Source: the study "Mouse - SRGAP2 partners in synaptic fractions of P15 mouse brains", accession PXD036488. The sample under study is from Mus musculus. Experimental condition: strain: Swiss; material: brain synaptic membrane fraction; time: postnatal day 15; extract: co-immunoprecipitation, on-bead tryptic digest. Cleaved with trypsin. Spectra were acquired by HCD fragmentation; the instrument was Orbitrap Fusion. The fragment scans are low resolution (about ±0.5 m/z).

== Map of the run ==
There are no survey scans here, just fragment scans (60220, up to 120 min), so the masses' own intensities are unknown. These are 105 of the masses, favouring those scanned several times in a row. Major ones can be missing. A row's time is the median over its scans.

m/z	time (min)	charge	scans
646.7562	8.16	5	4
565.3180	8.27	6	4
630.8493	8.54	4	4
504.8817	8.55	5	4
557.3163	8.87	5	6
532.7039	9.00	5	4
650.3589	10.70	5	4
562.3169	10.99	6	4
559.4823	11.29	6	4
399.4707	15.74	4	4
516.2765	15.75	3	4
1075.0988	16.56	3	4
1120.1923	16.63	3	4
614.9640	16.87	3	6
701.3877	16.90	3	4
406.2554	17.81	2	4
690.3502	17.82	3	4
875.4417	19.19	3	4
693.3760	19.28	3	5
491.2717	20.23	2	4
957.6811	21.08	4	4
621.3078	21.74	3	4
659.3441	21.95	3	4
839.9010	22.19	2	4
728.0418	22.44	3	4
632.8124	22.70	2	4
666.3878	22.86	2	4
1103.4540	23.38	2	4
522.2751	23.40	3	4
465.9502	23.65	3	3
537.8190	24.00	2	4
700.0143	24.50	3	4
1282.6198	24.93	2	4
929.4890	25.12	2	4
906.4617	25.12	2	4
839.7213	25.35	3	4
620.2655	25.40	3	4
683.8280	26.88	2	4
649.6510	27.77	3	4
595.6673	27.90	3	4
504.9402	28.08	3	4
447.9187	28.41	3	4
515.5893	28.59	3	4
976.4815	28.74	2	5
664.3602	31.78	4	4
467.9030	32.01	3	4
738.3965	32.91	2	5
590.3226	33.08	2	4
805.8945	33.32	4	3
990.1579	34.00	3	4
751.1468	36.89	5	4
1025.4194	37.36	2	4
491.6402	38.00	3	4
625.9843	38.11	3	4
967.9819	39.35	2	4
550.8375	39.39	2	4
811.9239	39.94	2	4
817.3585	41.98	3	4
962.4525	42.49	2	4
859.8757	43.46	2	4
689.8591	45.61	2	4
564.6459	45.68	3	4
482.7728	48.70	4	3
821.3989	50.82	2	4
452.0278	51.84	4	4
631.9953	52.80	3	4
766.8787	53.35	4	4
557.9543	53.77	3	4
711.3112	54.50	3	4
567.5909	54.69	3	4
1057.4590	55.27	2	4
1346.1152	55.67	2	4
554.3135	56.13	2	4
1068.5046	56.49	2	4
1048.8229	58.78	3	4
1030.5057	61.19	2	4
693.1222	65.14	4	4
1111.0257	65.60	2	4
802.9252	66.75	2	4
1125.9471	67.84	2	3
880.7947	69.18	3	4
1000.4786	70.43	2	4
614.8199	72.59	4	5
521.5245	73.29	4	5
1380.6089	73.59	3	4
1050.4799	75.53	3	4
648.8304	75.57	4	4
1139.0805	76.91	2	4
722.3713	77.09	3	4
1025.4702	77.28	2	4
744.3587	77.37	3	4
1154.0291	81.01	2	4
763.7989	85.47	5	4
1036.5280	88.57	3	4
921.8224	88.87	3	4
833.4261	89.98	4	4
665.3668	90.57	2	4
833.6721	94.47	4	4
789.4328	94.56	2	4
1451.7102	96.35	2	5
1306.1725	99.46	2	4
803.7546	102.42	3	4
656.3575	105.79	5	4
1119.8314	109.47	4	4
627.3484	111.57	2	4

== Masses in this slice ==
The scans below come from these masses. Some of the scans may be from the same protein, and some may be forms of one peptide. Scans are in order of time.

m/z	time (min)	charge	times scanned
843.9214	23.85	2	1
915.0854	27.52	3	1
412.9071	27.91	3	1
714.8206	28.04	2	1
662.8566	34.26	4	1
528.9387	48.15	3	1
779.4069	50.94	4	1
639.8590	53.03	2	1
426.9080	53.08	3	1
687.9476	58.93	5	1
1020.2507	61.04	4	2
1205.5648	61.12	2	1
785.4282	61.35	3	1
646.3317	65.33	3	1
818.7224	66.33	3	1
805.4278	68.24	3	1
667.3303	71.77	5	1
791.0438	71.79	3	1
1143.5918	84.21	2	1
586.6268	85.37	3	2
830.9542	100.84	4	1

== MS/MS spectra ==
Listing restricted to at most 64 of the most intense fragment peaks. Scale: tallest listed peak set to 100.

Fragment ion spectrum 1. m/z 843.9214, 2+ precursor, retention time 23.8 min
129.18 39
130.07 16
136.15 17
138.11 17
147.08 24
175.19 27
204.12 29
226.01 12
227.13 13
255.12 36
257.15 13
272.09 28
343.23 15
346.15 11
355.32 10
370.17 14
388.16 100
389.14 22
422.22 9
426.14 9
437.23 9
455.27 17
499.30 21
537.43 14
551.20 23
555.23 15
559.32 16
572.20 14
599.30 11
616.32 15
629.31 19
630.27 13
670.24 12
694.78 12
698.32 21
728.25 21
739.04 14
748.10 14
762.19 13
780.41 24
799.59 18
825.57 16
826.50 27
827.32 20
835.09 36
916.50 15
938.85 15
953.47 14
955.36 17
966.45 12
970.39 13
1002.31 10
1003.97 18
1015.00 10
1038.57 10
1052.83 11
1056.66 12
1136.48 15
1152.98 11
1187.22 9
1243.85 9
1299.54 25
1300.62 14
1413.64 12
Peak annotations: 147.08 y1 +K, 204.12 y2 +G, 388.16 y4 +PS, 551.20 y5 +Y, 698.32 y6 +F, 955.36 y9 +SGL, 1136.48 b11, 1299.54 b12 +Y, 129.18 y1-H2O, 370.17 y4-H2O, 226.01 b2-H2O, 227.13 b2-NH3, 835.09 precursor-H2O++, 136.15 imm Y, 389.14 y4 M+1, 1300.62 b12 M+1
Peptide candidates:
#1 KDTGTQTSGLFYPSGK, probability 90%
From: Double zinc ribbon and ankyrin repeat-containing protein 1 (Dzank1, Q8C008)

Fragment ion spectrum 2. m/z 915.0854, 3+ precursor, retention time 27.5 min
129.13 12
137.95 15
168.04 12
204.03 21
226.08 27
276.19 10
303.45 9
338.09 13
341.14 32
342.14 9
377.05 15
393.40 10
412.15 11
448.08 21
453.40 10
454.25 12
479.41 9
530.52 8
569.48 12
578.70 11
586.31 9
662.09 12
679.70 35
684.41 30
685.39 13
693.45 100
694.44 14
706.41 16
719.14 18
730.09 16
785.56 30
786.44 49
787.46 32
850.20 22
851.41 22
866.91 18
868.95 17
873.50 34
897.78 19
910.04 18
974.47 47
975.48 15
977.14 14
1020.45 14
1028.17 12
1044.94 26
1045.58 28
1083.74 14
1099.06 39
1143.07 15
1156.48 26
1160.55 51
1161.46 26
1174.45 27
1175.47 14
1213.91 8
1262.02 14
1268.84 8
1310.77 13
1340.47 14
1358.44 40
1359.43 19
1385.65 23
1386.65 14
Peak annotations: 276.19 y2 +TR, 377.05 y3 +T, 448.08 y4 +A, 786.44 y7 +PQL, 873.50 y8 +S, 974.47 y9 +T, 1045.58 y10 +A, 1160.55 y11 +D, 1385.65 y13 +PQ, 693.45 y13++, 785.56 y15++ +PS, 338.09 b3 +SLH, 1174.45 b11, 1358.44 b13 +PS, 679.70 b13++, 1028.17 b20++, 1156.48 b11-H2O, 1340.47 b13-H2O, 787.46 y7 M+1, 975.48 y9 M+1, 1161.46 y11 M+1, 1175.47 b11 M+1, 1359.43 b13 M+1, 1386.65 y13 M+1
Peptide candidates:
#1 SLHEM(+15.99)SPSDSSPSPQDATSPQLATTR, probability 90%
From: Rho guanine nucleotide exchange factor TIAM1 (Tiam1, Q60610)

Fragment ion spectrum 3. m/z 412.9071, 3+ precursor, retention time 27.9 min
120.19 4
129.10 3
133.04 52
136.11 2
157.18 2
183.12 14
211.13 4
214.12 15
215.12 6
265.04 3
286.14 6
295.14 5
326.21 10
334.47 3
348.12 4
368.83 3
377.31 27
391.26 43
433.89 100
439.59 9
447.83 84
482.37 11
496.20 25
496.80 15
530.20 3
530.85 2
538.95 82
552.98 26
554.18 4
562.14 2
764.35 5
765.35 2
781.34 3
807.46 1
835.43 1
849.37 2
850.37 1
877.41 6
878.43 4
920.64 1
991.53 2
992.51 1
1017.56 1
Peak annotations: 133.04 y1 +N, 286.14 b2 +RE, 781.34 b6, 391.26 b6++, 447.83 b7++ +I, 991.53 b8 +P, 496.20 b8++, 552.98 b9++ +L, 439.59 b7-NH3++, 129.10 a1, 992.51 b8 M+1
Peptide candidates:
#1 REERPLIPLN, probability 99%
From: Protein FAM171B (Fam171b, Q14CH0)

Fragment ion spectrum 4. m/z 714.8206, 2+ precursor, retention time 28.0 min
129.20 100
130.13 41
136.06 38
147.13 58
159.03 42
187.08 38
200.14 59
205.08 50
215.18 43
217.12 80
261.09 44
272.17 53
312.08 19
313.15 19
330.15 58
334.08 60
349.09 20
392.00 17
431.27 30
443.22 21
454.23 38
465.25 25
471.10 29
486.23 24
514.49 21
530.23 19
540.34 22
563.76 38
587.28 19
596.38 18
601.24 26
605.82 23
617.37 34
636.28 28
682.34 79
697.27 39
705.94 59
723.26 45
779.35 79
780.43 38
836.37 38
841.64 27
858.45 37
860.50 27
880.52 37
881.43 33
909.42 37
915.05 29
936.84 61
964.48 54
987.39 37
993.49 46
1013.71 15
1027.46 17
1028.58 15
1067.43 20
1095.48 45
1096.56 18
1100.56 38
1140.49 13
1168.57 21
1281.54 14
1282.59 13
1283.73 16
Peak annotations: 147.13 y1 +K, 349.09 y3 +DS, 636.28 y6 +SVT, 723.26 y7 +S, 836.37 y8 +L, 964.48 y9 +Q, 1095.48 y10 +M, 1281.54 y12 +GE, 205.08 b2 +M(+15.99)G, 334.08 b3 +E, 465.25 b4 +M, 187.08 b2-H2O, 705.94 precursor-H2O++, 1096.56 y10 M+1
Peptide candidates:
#1 M(+15.99)GEMQLSSVTDSK, probability 99%
From: Rho guanine nucleotide exchange factor TIAM1 (Tiam1, Q60610)

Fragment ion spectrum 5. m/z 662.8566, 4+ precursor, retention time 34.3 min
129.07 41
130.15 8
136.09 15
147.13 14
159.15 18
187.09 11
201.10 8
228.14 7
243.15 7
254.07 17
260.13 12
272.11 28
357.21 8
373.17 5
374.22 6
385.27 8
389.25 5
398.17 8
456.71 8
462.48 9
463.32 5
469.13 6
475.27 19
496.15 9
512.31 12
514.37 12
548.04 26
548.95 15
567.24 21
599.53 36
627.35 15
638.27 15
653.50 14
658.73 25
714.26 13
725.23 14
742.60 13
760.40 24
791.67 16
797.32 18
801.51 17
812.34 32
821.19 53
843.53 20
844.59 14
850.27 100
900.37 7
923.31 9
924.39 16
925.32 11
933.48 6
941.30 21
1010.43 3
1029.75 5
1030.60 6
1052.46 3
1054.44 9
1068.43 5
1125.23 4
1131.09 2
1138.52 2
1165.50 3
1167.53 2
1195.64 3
Peak annotations: 147.13 y1 +K, 260.13 y2 +I, 389.25 y3 +E, 924.39 y7, 1052.46 y8 +K, 1165.50 y9 +L, 933.48 y15++, 1054.44 y17++ +LK, 742.60 b12++, 797.32 b19+++, 243.15 y2-NH3, 638.27 b5-NH3, 1010.43 b8-NH3, 1138.52 b9-NH3, 627.35 a5, 129.07 a1 or y1-H2O, 514.37 b8++ or a4, 658.73 precursor-H2O++++, 136.09 imm Y, 925.32 y7 M+1
Peptide candidates:
#1 RQEQLKEDQQTVLKPQFYEIK, probability 99%
From: Nucleolar protein 10 (Nol10, Q5RJG1)

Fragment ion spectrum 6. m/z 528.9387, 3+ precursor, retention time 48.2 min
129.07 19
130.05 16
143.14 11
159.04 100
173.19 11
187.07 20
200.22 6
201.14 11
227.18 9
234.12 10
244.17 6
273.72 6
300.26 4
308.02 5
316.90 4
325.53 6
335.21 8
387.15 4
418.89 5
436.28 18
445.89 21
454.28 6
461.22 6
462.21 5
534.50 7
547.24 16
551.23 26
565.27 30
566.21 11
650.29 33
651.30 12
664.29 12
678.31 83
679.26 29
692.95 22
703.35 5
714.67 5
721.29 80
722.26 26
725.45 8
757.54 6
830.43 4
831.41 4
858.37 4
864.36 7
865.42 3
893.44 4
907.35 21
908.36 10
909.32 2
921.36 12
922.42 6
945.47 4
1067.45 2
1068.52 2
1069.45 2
Peak annotations: 234.12 y2 +SK, 335.21 y3 +T, 436.28 y4 +T, 551.23 y5 +D, 664.29 y6 +L, 721.29 y7 +G, 907.35 y8 +W, 454.28 y8++, 244.17 b2 +SR, 565.27 b5 +FSS, 678.31 b6 +L, 864.36 b7 +W, 921.36 b8 +G, 129.07 y1-H2O, 703.35 y7-H2O, 547.24 b5-H2O, 650.29 a6, 159.04 imm W, 566.21 b5 M+1, 679.26 b6 M+1, 722.26 y7 M+1, 865.42 b7 M+1, 908.36 y8 M+1, 922.42 b8 M+1
Peptide candidates:
#1 SRFSSLWGLDTTSK, probability 99%
From: Rho guanine nucleotide exchange factor TIAM1 (Tiam1, Q60610)

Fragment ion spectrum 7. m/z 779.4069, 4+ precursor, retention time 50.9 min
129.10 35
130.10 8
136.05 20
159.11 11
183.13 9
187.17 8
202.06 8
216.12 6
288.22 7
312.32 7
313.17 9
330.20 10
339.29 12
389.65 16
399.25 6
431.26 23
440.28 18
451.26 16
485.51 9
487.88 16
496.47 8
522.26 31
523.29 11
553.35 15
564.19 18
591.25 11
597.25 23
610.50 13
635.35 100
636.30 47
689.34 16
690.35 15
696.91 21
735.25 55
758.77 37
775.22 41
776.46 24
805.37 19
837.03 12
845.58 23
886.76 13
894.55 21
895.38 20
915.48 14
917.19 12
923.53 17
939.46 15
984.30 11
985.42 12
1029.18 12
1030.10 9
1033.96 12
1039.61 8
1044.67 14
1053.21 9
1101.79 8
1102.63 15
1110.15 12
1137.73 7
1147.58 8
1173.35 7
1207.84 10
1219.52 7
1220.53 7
Peak annotations: 288.22 y2 +IR, 451.26 y3 +Y, 522.26 y4 +A, 635.35 y5 +I, 202.06 b2 +NS, 330.20 b3 +K, 339.29 b6++ +PIH, 389.65 b7++ +T, 440.28 b8++ +T, 553.35 b10++ +IL, 610.50 b11++ +N, 845.58 b15++, 564.19 b15+++, 597.25 b16+++ +V, 1044.67 b19++ +IGE, 696.91 b19+++, 735.25 b20+++ +D, 1137.73 b21++ +A, 758.77 b21+++, 1173.35 b22++ +A, 312.32 b3-H2O, 313.17 b3-NH3, 399.25 a4, 775.22 precursor-H2O++++, 136.05 imm Y, 636.30 y5 M+1
Peptide candidates:
#1 NSKPIHTTILNPHVHVIGEDAAC(+31.99)IAYIR, probability 85%
#2 none of these, probability 15%
From: Calcium/calmodulin-dependent protein kinase type II subunit beta (Camk2b, P28652) (or a close relative)

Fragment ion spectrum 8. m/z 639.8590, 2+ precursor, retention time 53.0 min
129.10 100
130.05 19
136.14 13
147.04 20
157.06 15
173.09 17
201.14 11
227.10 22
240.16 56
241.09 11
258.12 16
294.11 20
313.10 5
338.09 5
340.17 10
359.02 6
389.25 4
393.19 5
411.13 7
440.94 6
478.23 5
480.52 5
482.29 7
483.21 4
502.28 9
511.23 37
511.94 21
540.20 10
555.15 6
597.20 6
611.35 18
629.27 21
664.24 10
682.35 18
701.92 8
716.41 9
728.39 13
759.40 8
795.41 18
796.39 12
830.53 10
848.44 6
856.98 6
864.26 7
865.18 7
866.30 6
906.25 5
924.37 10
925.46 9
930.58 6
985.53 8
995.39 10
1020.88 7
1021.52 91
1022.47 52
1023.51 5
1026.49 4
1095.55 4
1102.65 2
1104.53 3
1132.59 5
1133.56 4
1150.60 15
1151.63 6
Peak annotations: 147.04 y1 +K, 294.11 y2 +F, 393.19 y3 +V, 540.20 y4 +F, 611.35 y5 +A, 682.35 y6 +A, 795.41 y7 +L, 924.37 y8 +E, 1021.52 y9 +P, 511.23 y9++, 1150.60 y10 +E, 258.12 b2 +KE, 597.20 b5 +PEL, 985.53 b9, 129.10 y1-H2O, 502.28 y9-H2O++, 240.16 b2-H2O, 338.09 b3-NH3, 1104.53 a10, 796.39 y7 M+1, 1022.47 y9 M+1, 1151.63 y10 M+1
Peptide candidates:
#1 KEPELAAFVFK, probability 99%
From: Rho guanine nucleotide exchange factor TIAM1 (Tiam1, Q60610)

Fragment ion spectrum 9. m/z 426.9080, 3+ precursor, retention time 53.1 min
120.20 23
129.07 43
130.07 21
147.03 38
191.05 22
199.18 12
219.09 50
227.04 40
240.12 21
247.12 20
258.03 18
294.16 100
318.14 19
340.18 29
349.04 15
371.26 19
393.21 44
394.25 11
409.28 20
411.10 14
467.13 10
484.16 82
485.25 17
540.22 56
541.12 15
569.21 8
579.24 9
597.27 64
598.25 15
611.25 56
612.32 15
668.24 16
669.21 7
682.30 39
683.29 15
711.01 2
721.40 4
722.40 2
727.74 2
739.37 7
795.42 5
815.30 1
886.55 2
Same neutral mass as scan 8, at another charge and at about the same time. The peaks in common include that scan's b5, y1, y2, y3, y4, y5, y6 and y7.
Peak annotations: 147.03 y1 +K, 294.16 y2 +F, 393.21 y3 +V, 540.22 y4 +F, 611.25 y5 +A, 682.30 y6 +A, 795.42 y7 +L, 258.03 b2 +KE, 484.16 b4 +PE, 597.27 b5 +L, 668.24 b6 +A, 739.37 b7 +A, 129.07 y1-H2O, 240.12 b2-H2O, 467.13 b4-NH3, 579.24 b5-H2O, 721.40 b7-H2O, 569.21 a5, 394.25 y3 M+1, 485.25 b4 M+1, 541.12 y4 M+1, 598.25 b5 M+1, 612.32 y5 M+1, 669.21 b6 M+1, 683.29 y6 M+1, 722.40 b7-H2O M+1
Peptide candidates:
#1 KEPELAAFVFK, probability 99%
From: Rho guanine nucleotide exchange factor TIAM1 (Tiam1, Q60610)

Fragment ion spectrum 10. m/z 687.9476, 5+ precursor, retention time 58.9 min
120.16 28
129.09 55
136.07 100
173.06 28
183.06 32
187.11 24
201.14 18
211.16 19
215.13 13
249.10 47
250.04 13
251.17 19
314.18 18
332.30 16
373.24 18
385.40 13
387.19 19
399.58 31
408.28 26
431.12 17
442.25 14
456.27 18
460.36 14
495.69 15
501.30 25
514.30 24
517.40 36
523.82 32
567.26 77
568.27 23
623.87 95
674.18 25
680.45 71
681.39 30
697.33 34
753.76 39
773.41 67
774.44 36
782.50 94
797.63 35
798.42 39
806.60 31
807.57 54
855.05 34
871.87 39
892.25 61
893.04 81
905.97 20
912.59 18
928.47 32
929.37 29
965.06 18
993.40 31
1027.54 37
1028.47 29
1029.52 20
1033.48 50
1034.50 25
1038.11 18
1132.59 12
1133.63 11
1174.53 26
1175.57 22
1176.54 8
Peak annotations: 501.30 y4, 251.17 y4++, 373.24 y6++ +ED, 523.82 y9++ +SVD, 623.87 y11++ +LS, 680.45 y12++ +L, 782.50 y14++ +GF, 201.14 b2 +VT, 806.60 b7, 797.63 b15++, 1038.11 b19++, 314.18 y2-NH3, 1132.59 b10-H2O, 173.06 a2, 120.16 imm F, 136.07 imm Y
Peptide candidates:
#1 VTQNIHIEKSDAAADNYGFLLSSVDEDGIRR selected as M+2, probability 85%
#2 none of these, probability 15%
From: Rho guanine nucleotide exchange factor TIAM1 (Tiam1, Q60610)

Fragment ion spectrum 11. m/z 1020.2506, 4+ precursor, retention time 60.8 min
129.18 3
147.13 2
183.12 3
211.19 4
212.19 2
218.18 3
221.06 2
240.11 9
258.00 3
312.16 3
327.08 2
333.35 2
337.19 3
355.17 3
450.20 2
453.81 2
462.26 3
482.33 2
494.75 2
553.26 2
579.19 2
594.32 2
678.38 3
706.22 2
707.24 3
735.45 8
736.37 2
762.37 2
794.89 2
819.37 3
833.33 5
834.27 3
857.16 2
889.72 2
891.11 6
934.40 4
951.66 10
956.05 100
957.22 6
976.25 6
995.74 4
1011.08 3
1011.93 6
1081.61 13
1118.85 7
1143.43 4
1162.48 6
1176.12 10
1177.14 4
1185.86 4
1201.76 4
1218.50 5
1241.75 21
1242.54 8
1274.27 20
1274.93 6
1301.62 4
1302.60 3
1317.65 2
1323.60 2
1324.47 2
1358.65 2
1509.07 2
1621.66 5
Peak annotations: 147.13 y1 +K, 218.18 y2 +A, 462.26 y4 +ED, 706.22 y6 +ED, 819.37 y7 +I, 1323.60 y12, 1176.12 y22++, 1301.62 y24++ +HN, 1081.61 y30+++, 1241.75 y35+++, 1274.27 y36+++ +P, 258.00 b3 +GSL, 355.17 b4 +P, 594.32 b7 +PAA, 707.24 b8 +L, 1162.48 b12, 129.18 y1-H2O, 1218.50 y11-H2O, 240.11 b3-H2O, 337.19 b4-H2O, 1324.47 y12 M+1
Peptide candidates:
#1 GSLPPAALEPQTTVIHNPVDGIKESSDSTNTTIEDEDAK selected as M+1, probability 75%
#2 GSLPPAALEPQTTVIHN(+0.98)PVDGIKESSDSTNTTIEDEDAK, probability 5%
#3 none of these, probability 20%
The 1 Da shift has two readings: isotope or deamidation.
From: Calcium/calmodulin-dependent protein kinase type II subunit beta (Camk2b, P28652)

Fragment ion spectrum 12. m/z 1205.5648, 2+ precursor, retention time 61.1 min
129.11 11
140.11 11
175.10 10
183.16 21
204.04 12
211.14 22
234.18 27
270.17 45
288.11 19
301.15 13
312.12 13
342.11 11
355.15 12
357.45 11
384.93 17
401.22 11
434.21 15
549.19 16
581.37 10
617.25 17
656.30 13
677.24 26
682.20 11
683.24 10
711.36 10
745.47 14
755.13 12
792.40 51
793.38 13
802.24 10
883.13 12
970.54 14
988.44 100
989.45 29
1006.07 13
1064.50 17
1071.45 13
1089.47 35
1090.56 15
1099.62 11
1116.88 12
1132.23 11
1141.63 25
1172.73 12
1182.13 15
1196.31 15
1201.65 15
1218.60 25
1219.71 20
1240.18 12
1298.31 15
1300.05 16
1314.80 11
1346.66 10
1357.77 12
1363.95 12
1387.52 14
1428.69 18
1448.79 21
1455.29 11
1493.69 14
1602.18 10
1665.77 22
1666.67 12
Peak annotations: 234.18 y2 +SK, 434.21 y4 +TV, 549.19 y5 +D, 677.24 y6 +Q, 792.40 y7 +D, 988.44 y9 +PV, 1089.47 y10 +T, 1218.60 y11 +E, 1346.66 y12 +Q, 1493.69 y13 +F, 1665.77 y15 +GD, 175.10 b2 +SS, 288.11 b3 +L, 401.22 b4 +L, 617.25 b6 +DT, 745.47 b7 +Q, 802.24 b8 +G, 1064.50 b10 +DF, 129.11 y1-H2O, 1071.45 y10-H2O, 270.17 b3-H2O, 793.38 y7 M+1, 989.45 y9 M+1, 1090.56 y10 M+1, 1219.71 y11 M+1, 1666.67 y15 M+1
Peptide candidates:
#1 SSLLDTQGDFQETPVDQDTVSK, probability 99%
From: SANT and BTB domain regulator of class switch recombination (Sanbr, Q68FF0)

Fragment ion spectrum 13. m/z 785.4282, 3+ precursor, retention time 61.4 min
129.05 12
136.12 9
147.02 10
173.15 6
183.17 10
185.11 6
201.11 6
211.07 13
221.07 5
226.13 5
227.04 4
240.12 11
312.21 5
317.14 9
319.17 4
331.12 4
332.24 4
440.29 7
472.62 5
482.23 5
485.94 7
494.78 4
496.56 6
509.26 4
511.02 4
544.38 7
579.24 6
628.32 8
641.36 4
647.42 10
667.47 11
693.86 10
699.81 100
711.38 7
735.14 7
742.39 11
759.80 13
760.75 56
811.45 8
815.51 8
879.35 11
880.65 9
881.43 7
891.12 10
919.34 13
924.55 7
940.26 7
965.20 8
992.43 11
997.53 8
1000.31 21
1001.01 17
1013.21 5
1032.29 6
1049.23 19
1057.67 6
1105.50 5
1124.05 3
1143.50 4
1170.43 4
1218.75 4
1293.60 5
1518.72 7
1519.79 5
Peak annotations: 147.02 y1 +K, 317.14 y3 +GI, 628.32 y6 +PVD, 742.39 y7 +N, 879.35 y8 +H, 440.29 y8++, 992.43 y9 +I, 1293.60 y12 +TTV, 647.42 y12++, 711.38 y13++ +Q, 1518.72 y14 +P, 759.80 y14++, 1000.31 y19++, 667.47 y19+++, 1049.23 y20++ +P, 699.81 y20+++, 1105.50 y21++ +L, 129.05 y1-H2O, 815.51 y15-H2O++, 240.12 b3-H2O, 760.75 y22-H2O+++ or y22-NH3+++, 1519.79 y14 M+1
Peptide candidates:
#1 GSLPPAALEPQTTVIHNPVDGIK, probability 99%
From: Calcium/calmodulin-dependent protein kinase type II subunit beta (Camk2b, P28652)

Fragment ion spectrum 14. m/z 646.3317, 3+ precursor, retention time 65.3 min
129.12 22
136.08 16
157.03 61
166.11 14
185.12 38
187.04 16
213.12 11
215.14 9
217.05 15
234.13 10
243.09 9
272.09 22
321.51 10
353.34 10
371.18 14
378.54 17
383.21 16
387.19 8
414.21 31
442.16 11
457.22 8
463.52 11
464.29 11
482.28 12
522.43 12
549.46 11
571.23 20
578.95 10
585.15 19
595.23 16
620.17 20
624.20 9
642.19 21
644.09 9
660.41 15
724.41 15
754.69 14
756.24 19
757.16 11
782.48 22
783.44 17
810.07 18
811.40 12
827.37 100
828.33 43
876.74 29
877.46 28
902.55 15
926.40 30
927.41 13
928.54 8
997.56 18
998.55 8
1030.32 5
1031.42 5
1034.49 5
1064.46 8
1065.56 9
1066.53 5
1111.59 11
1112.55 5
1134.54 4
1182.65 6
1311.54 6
Peak annotations: 383.21 y3 +HVK, 482.28 y4 +V, 595.23 y5 +I, 724.41 y6 +E, 827.37 y7 +C, 926.40 y8 +V, 997.56 y9 +A, 1111.59 y10 +N, 1182.65 y11 +A, 1311.54 y12 +E, 876.74 y17++, 585.15 y17+++, 185.12 b2 +AL, 129.12 y1-H2O, 157.03 a2, 927.41 y8 M+1, 998.55 y9 M+1, 1112.55 y10 M+1
Peptide candidates:
#1 ALPSADAEANAVCEIVHVK, probability 99%
From: Rho guanine nucleotide exchange factor TIAM1 (Tiam1, Q60610)

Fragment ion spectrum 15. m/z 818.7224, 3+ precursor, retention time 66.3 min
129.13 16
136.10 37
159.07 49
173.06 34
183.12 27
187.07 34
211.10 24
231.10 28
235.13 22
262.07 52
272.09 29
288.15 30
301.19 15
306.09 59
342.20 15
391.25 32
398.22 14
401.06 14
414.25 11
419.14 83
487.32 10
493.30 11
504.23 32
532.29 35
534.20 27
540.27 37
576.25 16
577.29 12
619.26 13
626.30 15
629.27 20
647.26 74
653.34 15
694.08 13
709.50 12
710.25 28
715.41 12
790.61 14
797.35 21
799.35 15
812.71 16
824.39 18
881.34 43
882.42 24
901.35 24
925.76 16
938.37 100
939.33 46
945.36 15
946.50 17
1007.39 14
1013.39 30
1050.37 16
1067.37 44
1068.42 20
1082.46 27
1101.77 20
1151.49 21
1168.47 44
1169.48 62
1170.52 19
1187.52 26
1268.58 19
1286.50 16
Peak annotations: 262.07 y2 +SR, 540.27 y4 +YD, 653.34 y5 +L, 710.25 y6 +G, 824.39 y7 +N, 881.34 y8 +G, 938.37 y9 +G, 1067.37 y10 +E, 534.20 y10++, 1168.47 y11 +T, 187.07 b2 +SV, 301.19 b3 +N, 414.25 b4 +L, 1013.39 b9, 1187.52 b11 +SS, 1286.50 b12 +V, 901.35 b18++, 1050.37 y10-NH3, 1082.46 b10-H2O, 1169.48 b11-H2O, 1268.58 b12-H2O, 159.07 a2, 812.71 precursor-H2O+++, 136.10 imm Y, 882.42 y8 M+1, 939.33 y9 M+1, 1068.42 y10 M+1, 1170.52 b11-H2O M+1
Peptide candidates:
#1 SVNLSDHFLSSVTEGGNGLYDSR, probability 99%
From: Double zinc ribbon and ankyrin repeat-containing protein 1 (Dzank1, Q8C008)

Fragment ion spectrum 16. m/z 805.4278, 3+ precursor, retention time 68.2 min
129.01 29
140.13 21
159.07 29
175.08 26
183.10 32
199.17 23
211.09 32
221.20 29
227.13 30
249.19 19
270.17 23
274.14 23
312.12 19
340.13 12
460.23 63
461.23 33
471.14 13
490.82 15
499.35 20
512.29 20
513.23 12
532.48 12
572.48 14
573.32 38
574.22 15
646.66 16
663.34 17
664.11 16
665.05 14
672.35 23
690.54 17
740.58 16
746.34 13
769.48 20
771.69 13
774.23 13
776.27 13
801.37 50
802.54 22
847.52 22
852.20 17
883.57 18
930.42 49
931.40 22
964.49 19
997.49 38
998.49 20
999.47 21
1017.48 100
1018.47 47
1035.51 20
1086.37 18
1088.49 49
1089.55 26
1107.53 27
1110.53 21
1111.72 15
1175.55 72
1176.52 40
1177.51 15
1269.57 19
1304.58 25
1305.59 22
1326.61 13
Peak annotations: 175.08 y1 +R, 274.14 y2 +V, 460.23 y3 +W, 573.32 y4 +I, 672.35 y5 +V, 801.37 y6 +E, 930.42 y7 +E, 1017.48 y8 +S, 1088.49 y9 +A, 1175.55 y10 +S, 1304.58 y11 +E, 129.01 b2++ +KQ, 512.29 b5 +AAL, 769.48 b8 +SGI, 883.57 b9 +N, 997.49 b11 +GG, 499.35 b11++, 1110.53 b12 +L, 1326.61 b14 +ES, 690.54 b15-H2O++, 999.47 y8-H2O or y19-H2O++, 159.07 imm W, 574.22 y4 M+1, 802.54 y6 M+1, 931.40 y7 M+1, 998.49 b11 M+1, 1018.47 y8 M+1, 1089.55 y9 M+1, 1111.72 b12 M+1, 1176.52 y10 M+1, 1305.59 y11 M+1
Peptide candidates:
#1 KQAALSGINGGLESASEEVIWVR, probability 99%
From: Rho guanine nucleotide exchange factor TIAM1 (Tiam1, Q60610)

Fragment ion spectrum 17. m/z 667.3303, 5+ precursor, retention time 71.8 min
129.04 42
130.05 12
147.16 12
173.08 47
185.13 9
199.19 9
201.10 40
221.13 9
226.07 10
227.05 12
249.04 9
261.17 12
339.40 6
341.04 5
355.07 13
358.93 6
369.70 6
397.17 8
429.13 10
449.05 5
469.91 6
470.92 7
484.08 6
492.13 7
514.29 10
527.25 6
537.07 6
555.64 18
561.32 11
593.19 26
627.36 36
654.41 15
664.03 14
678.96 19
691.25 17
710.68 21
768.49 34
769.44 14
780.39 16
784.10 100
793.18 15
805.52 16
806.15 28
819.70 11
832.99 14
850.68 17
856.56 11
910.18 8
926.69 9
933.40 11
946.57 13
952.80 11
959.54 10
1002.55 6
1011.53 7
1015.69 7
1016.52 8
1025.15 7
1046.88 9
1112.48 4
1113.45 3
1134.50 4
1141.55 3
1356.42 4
Peak annotations: 147.16 y1 +K, 261.17 y2 +N, 369.70 y7++, 561.32 y11++, 654.41 y13++ +GE, 768.49 y15++ +DL, 555.64 y16+++ +K, 593.19 y17+++ +L, 946.57 y18++ +D, 1046.88 y20++ +AE, 201.10 b2 +IS, 1025.15 b28+++, 129.04 y1-H2O, 429.13 y4-H2O, 933.40 y9-H2O, 173.08 a2, 527.25 a5, 1112.48 a9, 664.03 precursor-H2O^5
Peptide candidates:
#1 ISPEQHWDFTAEDLKDLGEIGRGAYGSVNK, probability 90%
From: Dual specificity mitogen-activated protein kinase kinase 4 (Map2k4, P47809)

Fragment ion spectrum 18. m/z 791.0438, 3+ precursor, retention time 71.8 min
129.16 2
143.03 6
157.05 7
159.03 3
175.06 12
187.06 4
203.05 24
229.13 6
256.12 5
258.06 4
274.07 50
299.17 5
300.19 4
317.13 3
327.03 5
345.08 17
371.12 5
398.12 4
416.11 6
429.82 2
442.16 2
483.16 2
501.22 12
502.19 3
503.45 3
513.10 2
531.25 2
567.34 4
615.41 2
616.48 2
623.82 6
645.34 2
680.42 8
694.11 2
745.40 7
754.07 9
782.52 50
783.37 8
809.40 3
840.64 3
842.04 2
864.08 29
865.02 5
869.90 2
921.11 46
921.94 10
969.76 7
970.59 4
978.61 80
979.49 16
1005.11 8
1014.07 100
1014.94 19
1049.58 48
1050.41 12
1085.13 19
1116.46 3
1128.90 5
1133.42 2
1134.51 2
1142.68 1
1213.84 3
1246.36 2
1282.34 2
Peak annotations: 175.06 y1 +R, 501.22 y4 +GIR, 745.40 y6 +ED, 567.34 y10++, 623.82 y11++ +L, 680.42 y12++ +L, 754.07 y13++ +F, 782.52 y14++ +G, 864.08 y15++ +Y, 921.11 y16++ +N, 978.61 y17++ +D, 1014.07 y18++ +A, 1049.58 y19++ +A, 1085.13 y20++ +A, 203.05 b2 +SD, 274.07 b3 +A, 345.08 b4 +A, 416.11 b5 +A, 531.25 b6 +D, 157.05 y1-H2O, 1116.46 y10-NH3, 1005.11 y18-H2O++, 256.12 b3-H2O, 327.03 b4-H2O, 398.12 b5-H2O, 317.13 a4, 502.19 y4 M+1
Peptide candidates:
#1 SDAAADNYGFLLSSVDEDGIRR, probability 99%
From: Rho guanine nucleotide exchange factor TIAM1 (Tiam1, Q60610)

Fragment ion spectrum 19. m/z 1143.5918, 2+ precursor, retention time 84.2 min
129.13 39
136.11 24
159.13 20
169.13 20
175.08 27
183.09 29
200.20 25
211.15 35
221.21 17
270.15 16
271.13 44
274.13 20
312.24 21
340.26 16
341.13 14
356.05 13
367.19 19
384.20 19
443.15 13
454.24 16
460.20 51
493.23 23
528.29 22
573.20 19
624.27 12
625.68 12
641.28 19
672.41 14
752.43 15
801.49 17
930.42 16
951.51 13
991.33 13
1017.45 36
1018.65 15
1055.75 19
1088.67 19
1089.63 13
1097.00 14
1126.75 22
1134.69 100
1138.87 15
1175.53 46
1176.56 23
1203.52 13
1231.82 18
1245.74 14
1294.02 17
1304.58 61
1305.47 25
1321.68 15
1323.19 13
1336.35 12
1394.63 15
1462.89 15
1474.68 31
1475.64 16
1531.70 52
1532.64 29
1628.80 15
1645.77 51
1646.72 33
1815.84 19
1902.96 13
Against scan 16, this peptide measures about 128.09 Da lighter. Shared peaks include that scan's y4, y5, y6, y7, y8, y9, y10 and y11. Moved by the same mass: scan 16's b5 to 384.20 (b4 here), b8 to 641.28 (b7 here).
Peak annotations: 175.08 y1 +R, 274.13 y2 +V, 460.20 y3 +W, 573.20 y4 +I, 672.41 y5 +V, 801.49 y6 +E, 930.42 y7 +E, 1017.45 y8 +S, 1088.67 y9 +A, 1175.53 y10 +S, 1304.58 y11 +E, 1474.68 y13 +GL, 1531.70 y14 +G, 1645.77 y15 +N, 1815.84 y17 +GI, 1902.96 y18 +S, 200.20 b2 +QA, 271.13 b3 +A, 384.20 b4 +L, 528.29 b6 +SG, 641.28 b7 +I, 1628.80 y15-NH3, 183.09 b2-NH3, 367.19 b4-NH3, 454.24 b5-NH3, 624.27 b7-NH3, 443.15 a5 or y3-NH3, 1134.69 precursor-H2O++, 159.13 imm W, 1089.63 y9 M+1, 1176.56 y10 M+1, 1305.47 y11 M+1, 1475.64 y13 M+1, 1532.64 y14 M+1, 1646.72 y15 M+1
Peptide candidates:
#1 QAALSGINGGLESASEEVIWVR, probability 99%
From: Rho guanine nucleotide exchange factor TIAM1 (Tiam1, Q60610)

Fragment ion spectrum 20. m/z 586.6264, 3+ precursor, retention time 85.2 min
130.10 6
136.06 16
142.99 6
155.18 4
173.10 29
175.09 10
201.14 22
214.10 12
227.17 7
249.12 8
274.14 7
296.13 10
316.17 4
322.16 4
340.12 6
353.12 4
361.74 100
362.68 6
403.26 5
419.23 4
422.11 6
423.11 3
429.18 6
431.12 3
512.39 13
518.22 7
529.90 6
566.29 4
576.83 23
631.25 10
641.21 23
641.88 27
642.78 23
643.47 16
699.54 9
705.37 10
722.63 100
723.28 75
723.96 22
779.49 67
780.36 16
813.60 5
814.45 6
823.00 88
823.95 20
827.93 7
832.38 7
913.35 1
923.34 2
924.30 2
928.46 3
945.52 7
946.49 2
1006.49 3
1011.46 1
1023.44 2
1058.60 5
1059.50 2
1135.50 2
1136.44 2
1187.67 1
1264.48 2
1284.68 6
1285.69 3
Peak annotations: 175.09 y1 +R, 322.16 y2 +F, 361.74 y5++ +PFR, 419.23 y6++ +D, 1023.44 y7 +W, 512.39 y7++, 576.83 y8++ +E, 723.28 y10++ +YE, 779.49 y11++ +I, 823.00 y12++ +S, 201.14 b2 +LS, 705.37 y5-NH3, 1006.49 y7-NH3, 296.13 b3-H2O, 173.10 a2, 641.21 y9++ or b10++, 136.06 imm Y
Peptide candidates:
#1 LSIYEEWDPFRFR, probability 99%
From: Rho guanine nucleotide exchange factor TIAM1 (Tiam1, Q60610)

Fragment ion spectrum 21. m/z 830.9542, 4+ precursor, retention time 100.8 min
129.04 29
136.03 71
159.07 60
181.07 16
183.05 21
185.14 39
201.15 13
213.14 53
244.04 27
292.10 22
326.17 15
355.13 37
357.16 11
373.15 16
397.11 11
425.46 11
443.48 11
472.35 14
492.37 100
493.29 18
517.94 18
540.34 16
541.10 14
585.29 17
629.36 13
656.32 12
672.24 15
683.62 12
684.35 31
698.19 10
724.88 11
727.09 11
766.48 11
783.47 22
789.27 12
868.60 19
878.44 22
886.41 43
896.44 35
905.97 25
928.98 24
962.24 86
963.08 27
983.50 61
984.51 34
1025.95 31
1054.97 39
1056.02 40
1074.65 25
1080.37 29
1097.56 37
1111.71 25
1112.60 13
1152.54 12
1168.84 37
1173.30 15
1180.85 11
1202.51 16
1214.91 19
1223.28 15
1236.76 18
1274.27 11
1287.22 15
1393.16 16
Peak annotations: 789.27 y7, 886.41 y8 +P, 983.50 y9 +P, 492.37 y9++, 1097.56 y10 +N, 1223.28 y22++, 357.16 b3 +KEV, 656.32 b6 +ADL, 905.97 b17++, 962.24 b18++ +I, 1054.97 b19++ +W, 1111.71 b20++ +L, 1168.84 b21++ +N, 129.04 y1-H2O, 896.44 b17-H2O++, 159.07 imm W, 984.51 y9 M+1
Peptide candidates:
#1 KEVADLSMGDLLLHTSVIWLNPPASLGKWK selected as M+2, probability 90%
From: Rho guanine nucleotide exchange factor TIAM1 (Tiam1, Q60610)

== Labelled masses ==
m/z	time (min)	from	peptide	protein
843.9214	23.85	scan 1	KDTGTQTSGLFYPSGK	Dzank1
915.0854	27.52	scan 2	SLHEM(+15.99)SPSDSSPSPQDATSPQLATTR	Tiam1
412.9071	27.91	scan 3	REERPLIPLN	Fam171b
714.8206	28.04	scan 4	M(+15.99)GEMQLSSVTDSK	Tiam1
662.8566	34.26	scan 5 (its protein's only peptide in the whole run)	RQEQLKEDQQTVLKPQFYEIK	Nol10 (rests on one peptide)
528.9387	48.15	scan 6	SRFSSLWGLDTTSK	Tiam1
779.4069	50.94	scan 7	NSKPIHTTILNPHVHVIGEDAAC(+31.99)IAYIR	Camk2b (or a close relative)
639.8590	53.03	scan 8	KEPELAAFVFK	Tiam1
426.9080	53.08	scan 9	KEPELAAFVFK	Tiam1
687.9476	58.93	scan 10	VTQNIHIEKSDAAADNYGFLLSSVDEDGIRR selected as M+2	Tiam1
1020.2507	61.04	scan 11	GSLPPAALEPQTTVIHNPVDGIKESSDSTNTTIEDEDAK selected as M+1 (uncertain)	Camk2b
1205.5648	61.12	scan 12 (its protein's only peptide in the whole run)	SSLLDTQGDFQETPVDQDTVSK	Sanbr (rests on one peptide)
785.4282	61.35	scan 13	GSLPPAALEPQTTVIHNPVDGIK	Camk2b
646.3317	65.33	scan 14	ALPSADAEANAVCEIVHVK	Tiam1
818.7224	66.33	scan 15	SVNLSDHFLSSVTEGGNGLYDSR	Dzank1
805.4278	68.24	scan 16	KQAALSGINGGLESASEEVIWVR	Tiam1
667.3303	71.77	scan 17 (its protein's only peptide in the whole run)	ISPEQHWDFTAEDLKDLGEIGRGAYGSVNK	Map2k4 (rests on one peptide)
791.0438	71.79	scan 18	SDAAADNYGFLLSSVDEDGIRR	Tiam1
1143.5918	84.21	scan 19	QAALSGINGGLESASEEVIWVR	Tiam1
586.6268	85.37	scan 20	LSIYEEWDPFRFR	Tiam1
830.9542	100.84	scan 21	KEVADLSMGDLLLHTSVIWLNPPASLGKWK selected as M+2	Tiam1

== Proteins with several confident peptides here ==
- Scans 1 and 15: 2 peptides of Double zinc ribbon and ankyrin repeat-containing protein 1 (Dzank1, Q8C008). These scans cover residues 455-470 and 570-592 of its 778 residues.
- Scans 2, 4, 6, 8, 9, 10, 14, 16, 18, 19, 20 and 21: 11 peptides of Rho guanine nucleotide exchange factor TIAM1 (Tiam1, Q60610). These scans cover residues 583-595, 691-704, 842-872, 1008-1033, 1257-1297, 1320-1332, 1344-1362 and 1555-1577 of its 1591 residues.
- Scans 7, 11 and 13: 3 peptides of Calcium/calmodulin-dependent protein kinase type II subunit beta (Camk2b, P28652). These scans cover residues 370-408 and 470-497 of its 542 residues. 1 of the peptides could also come from a close relative.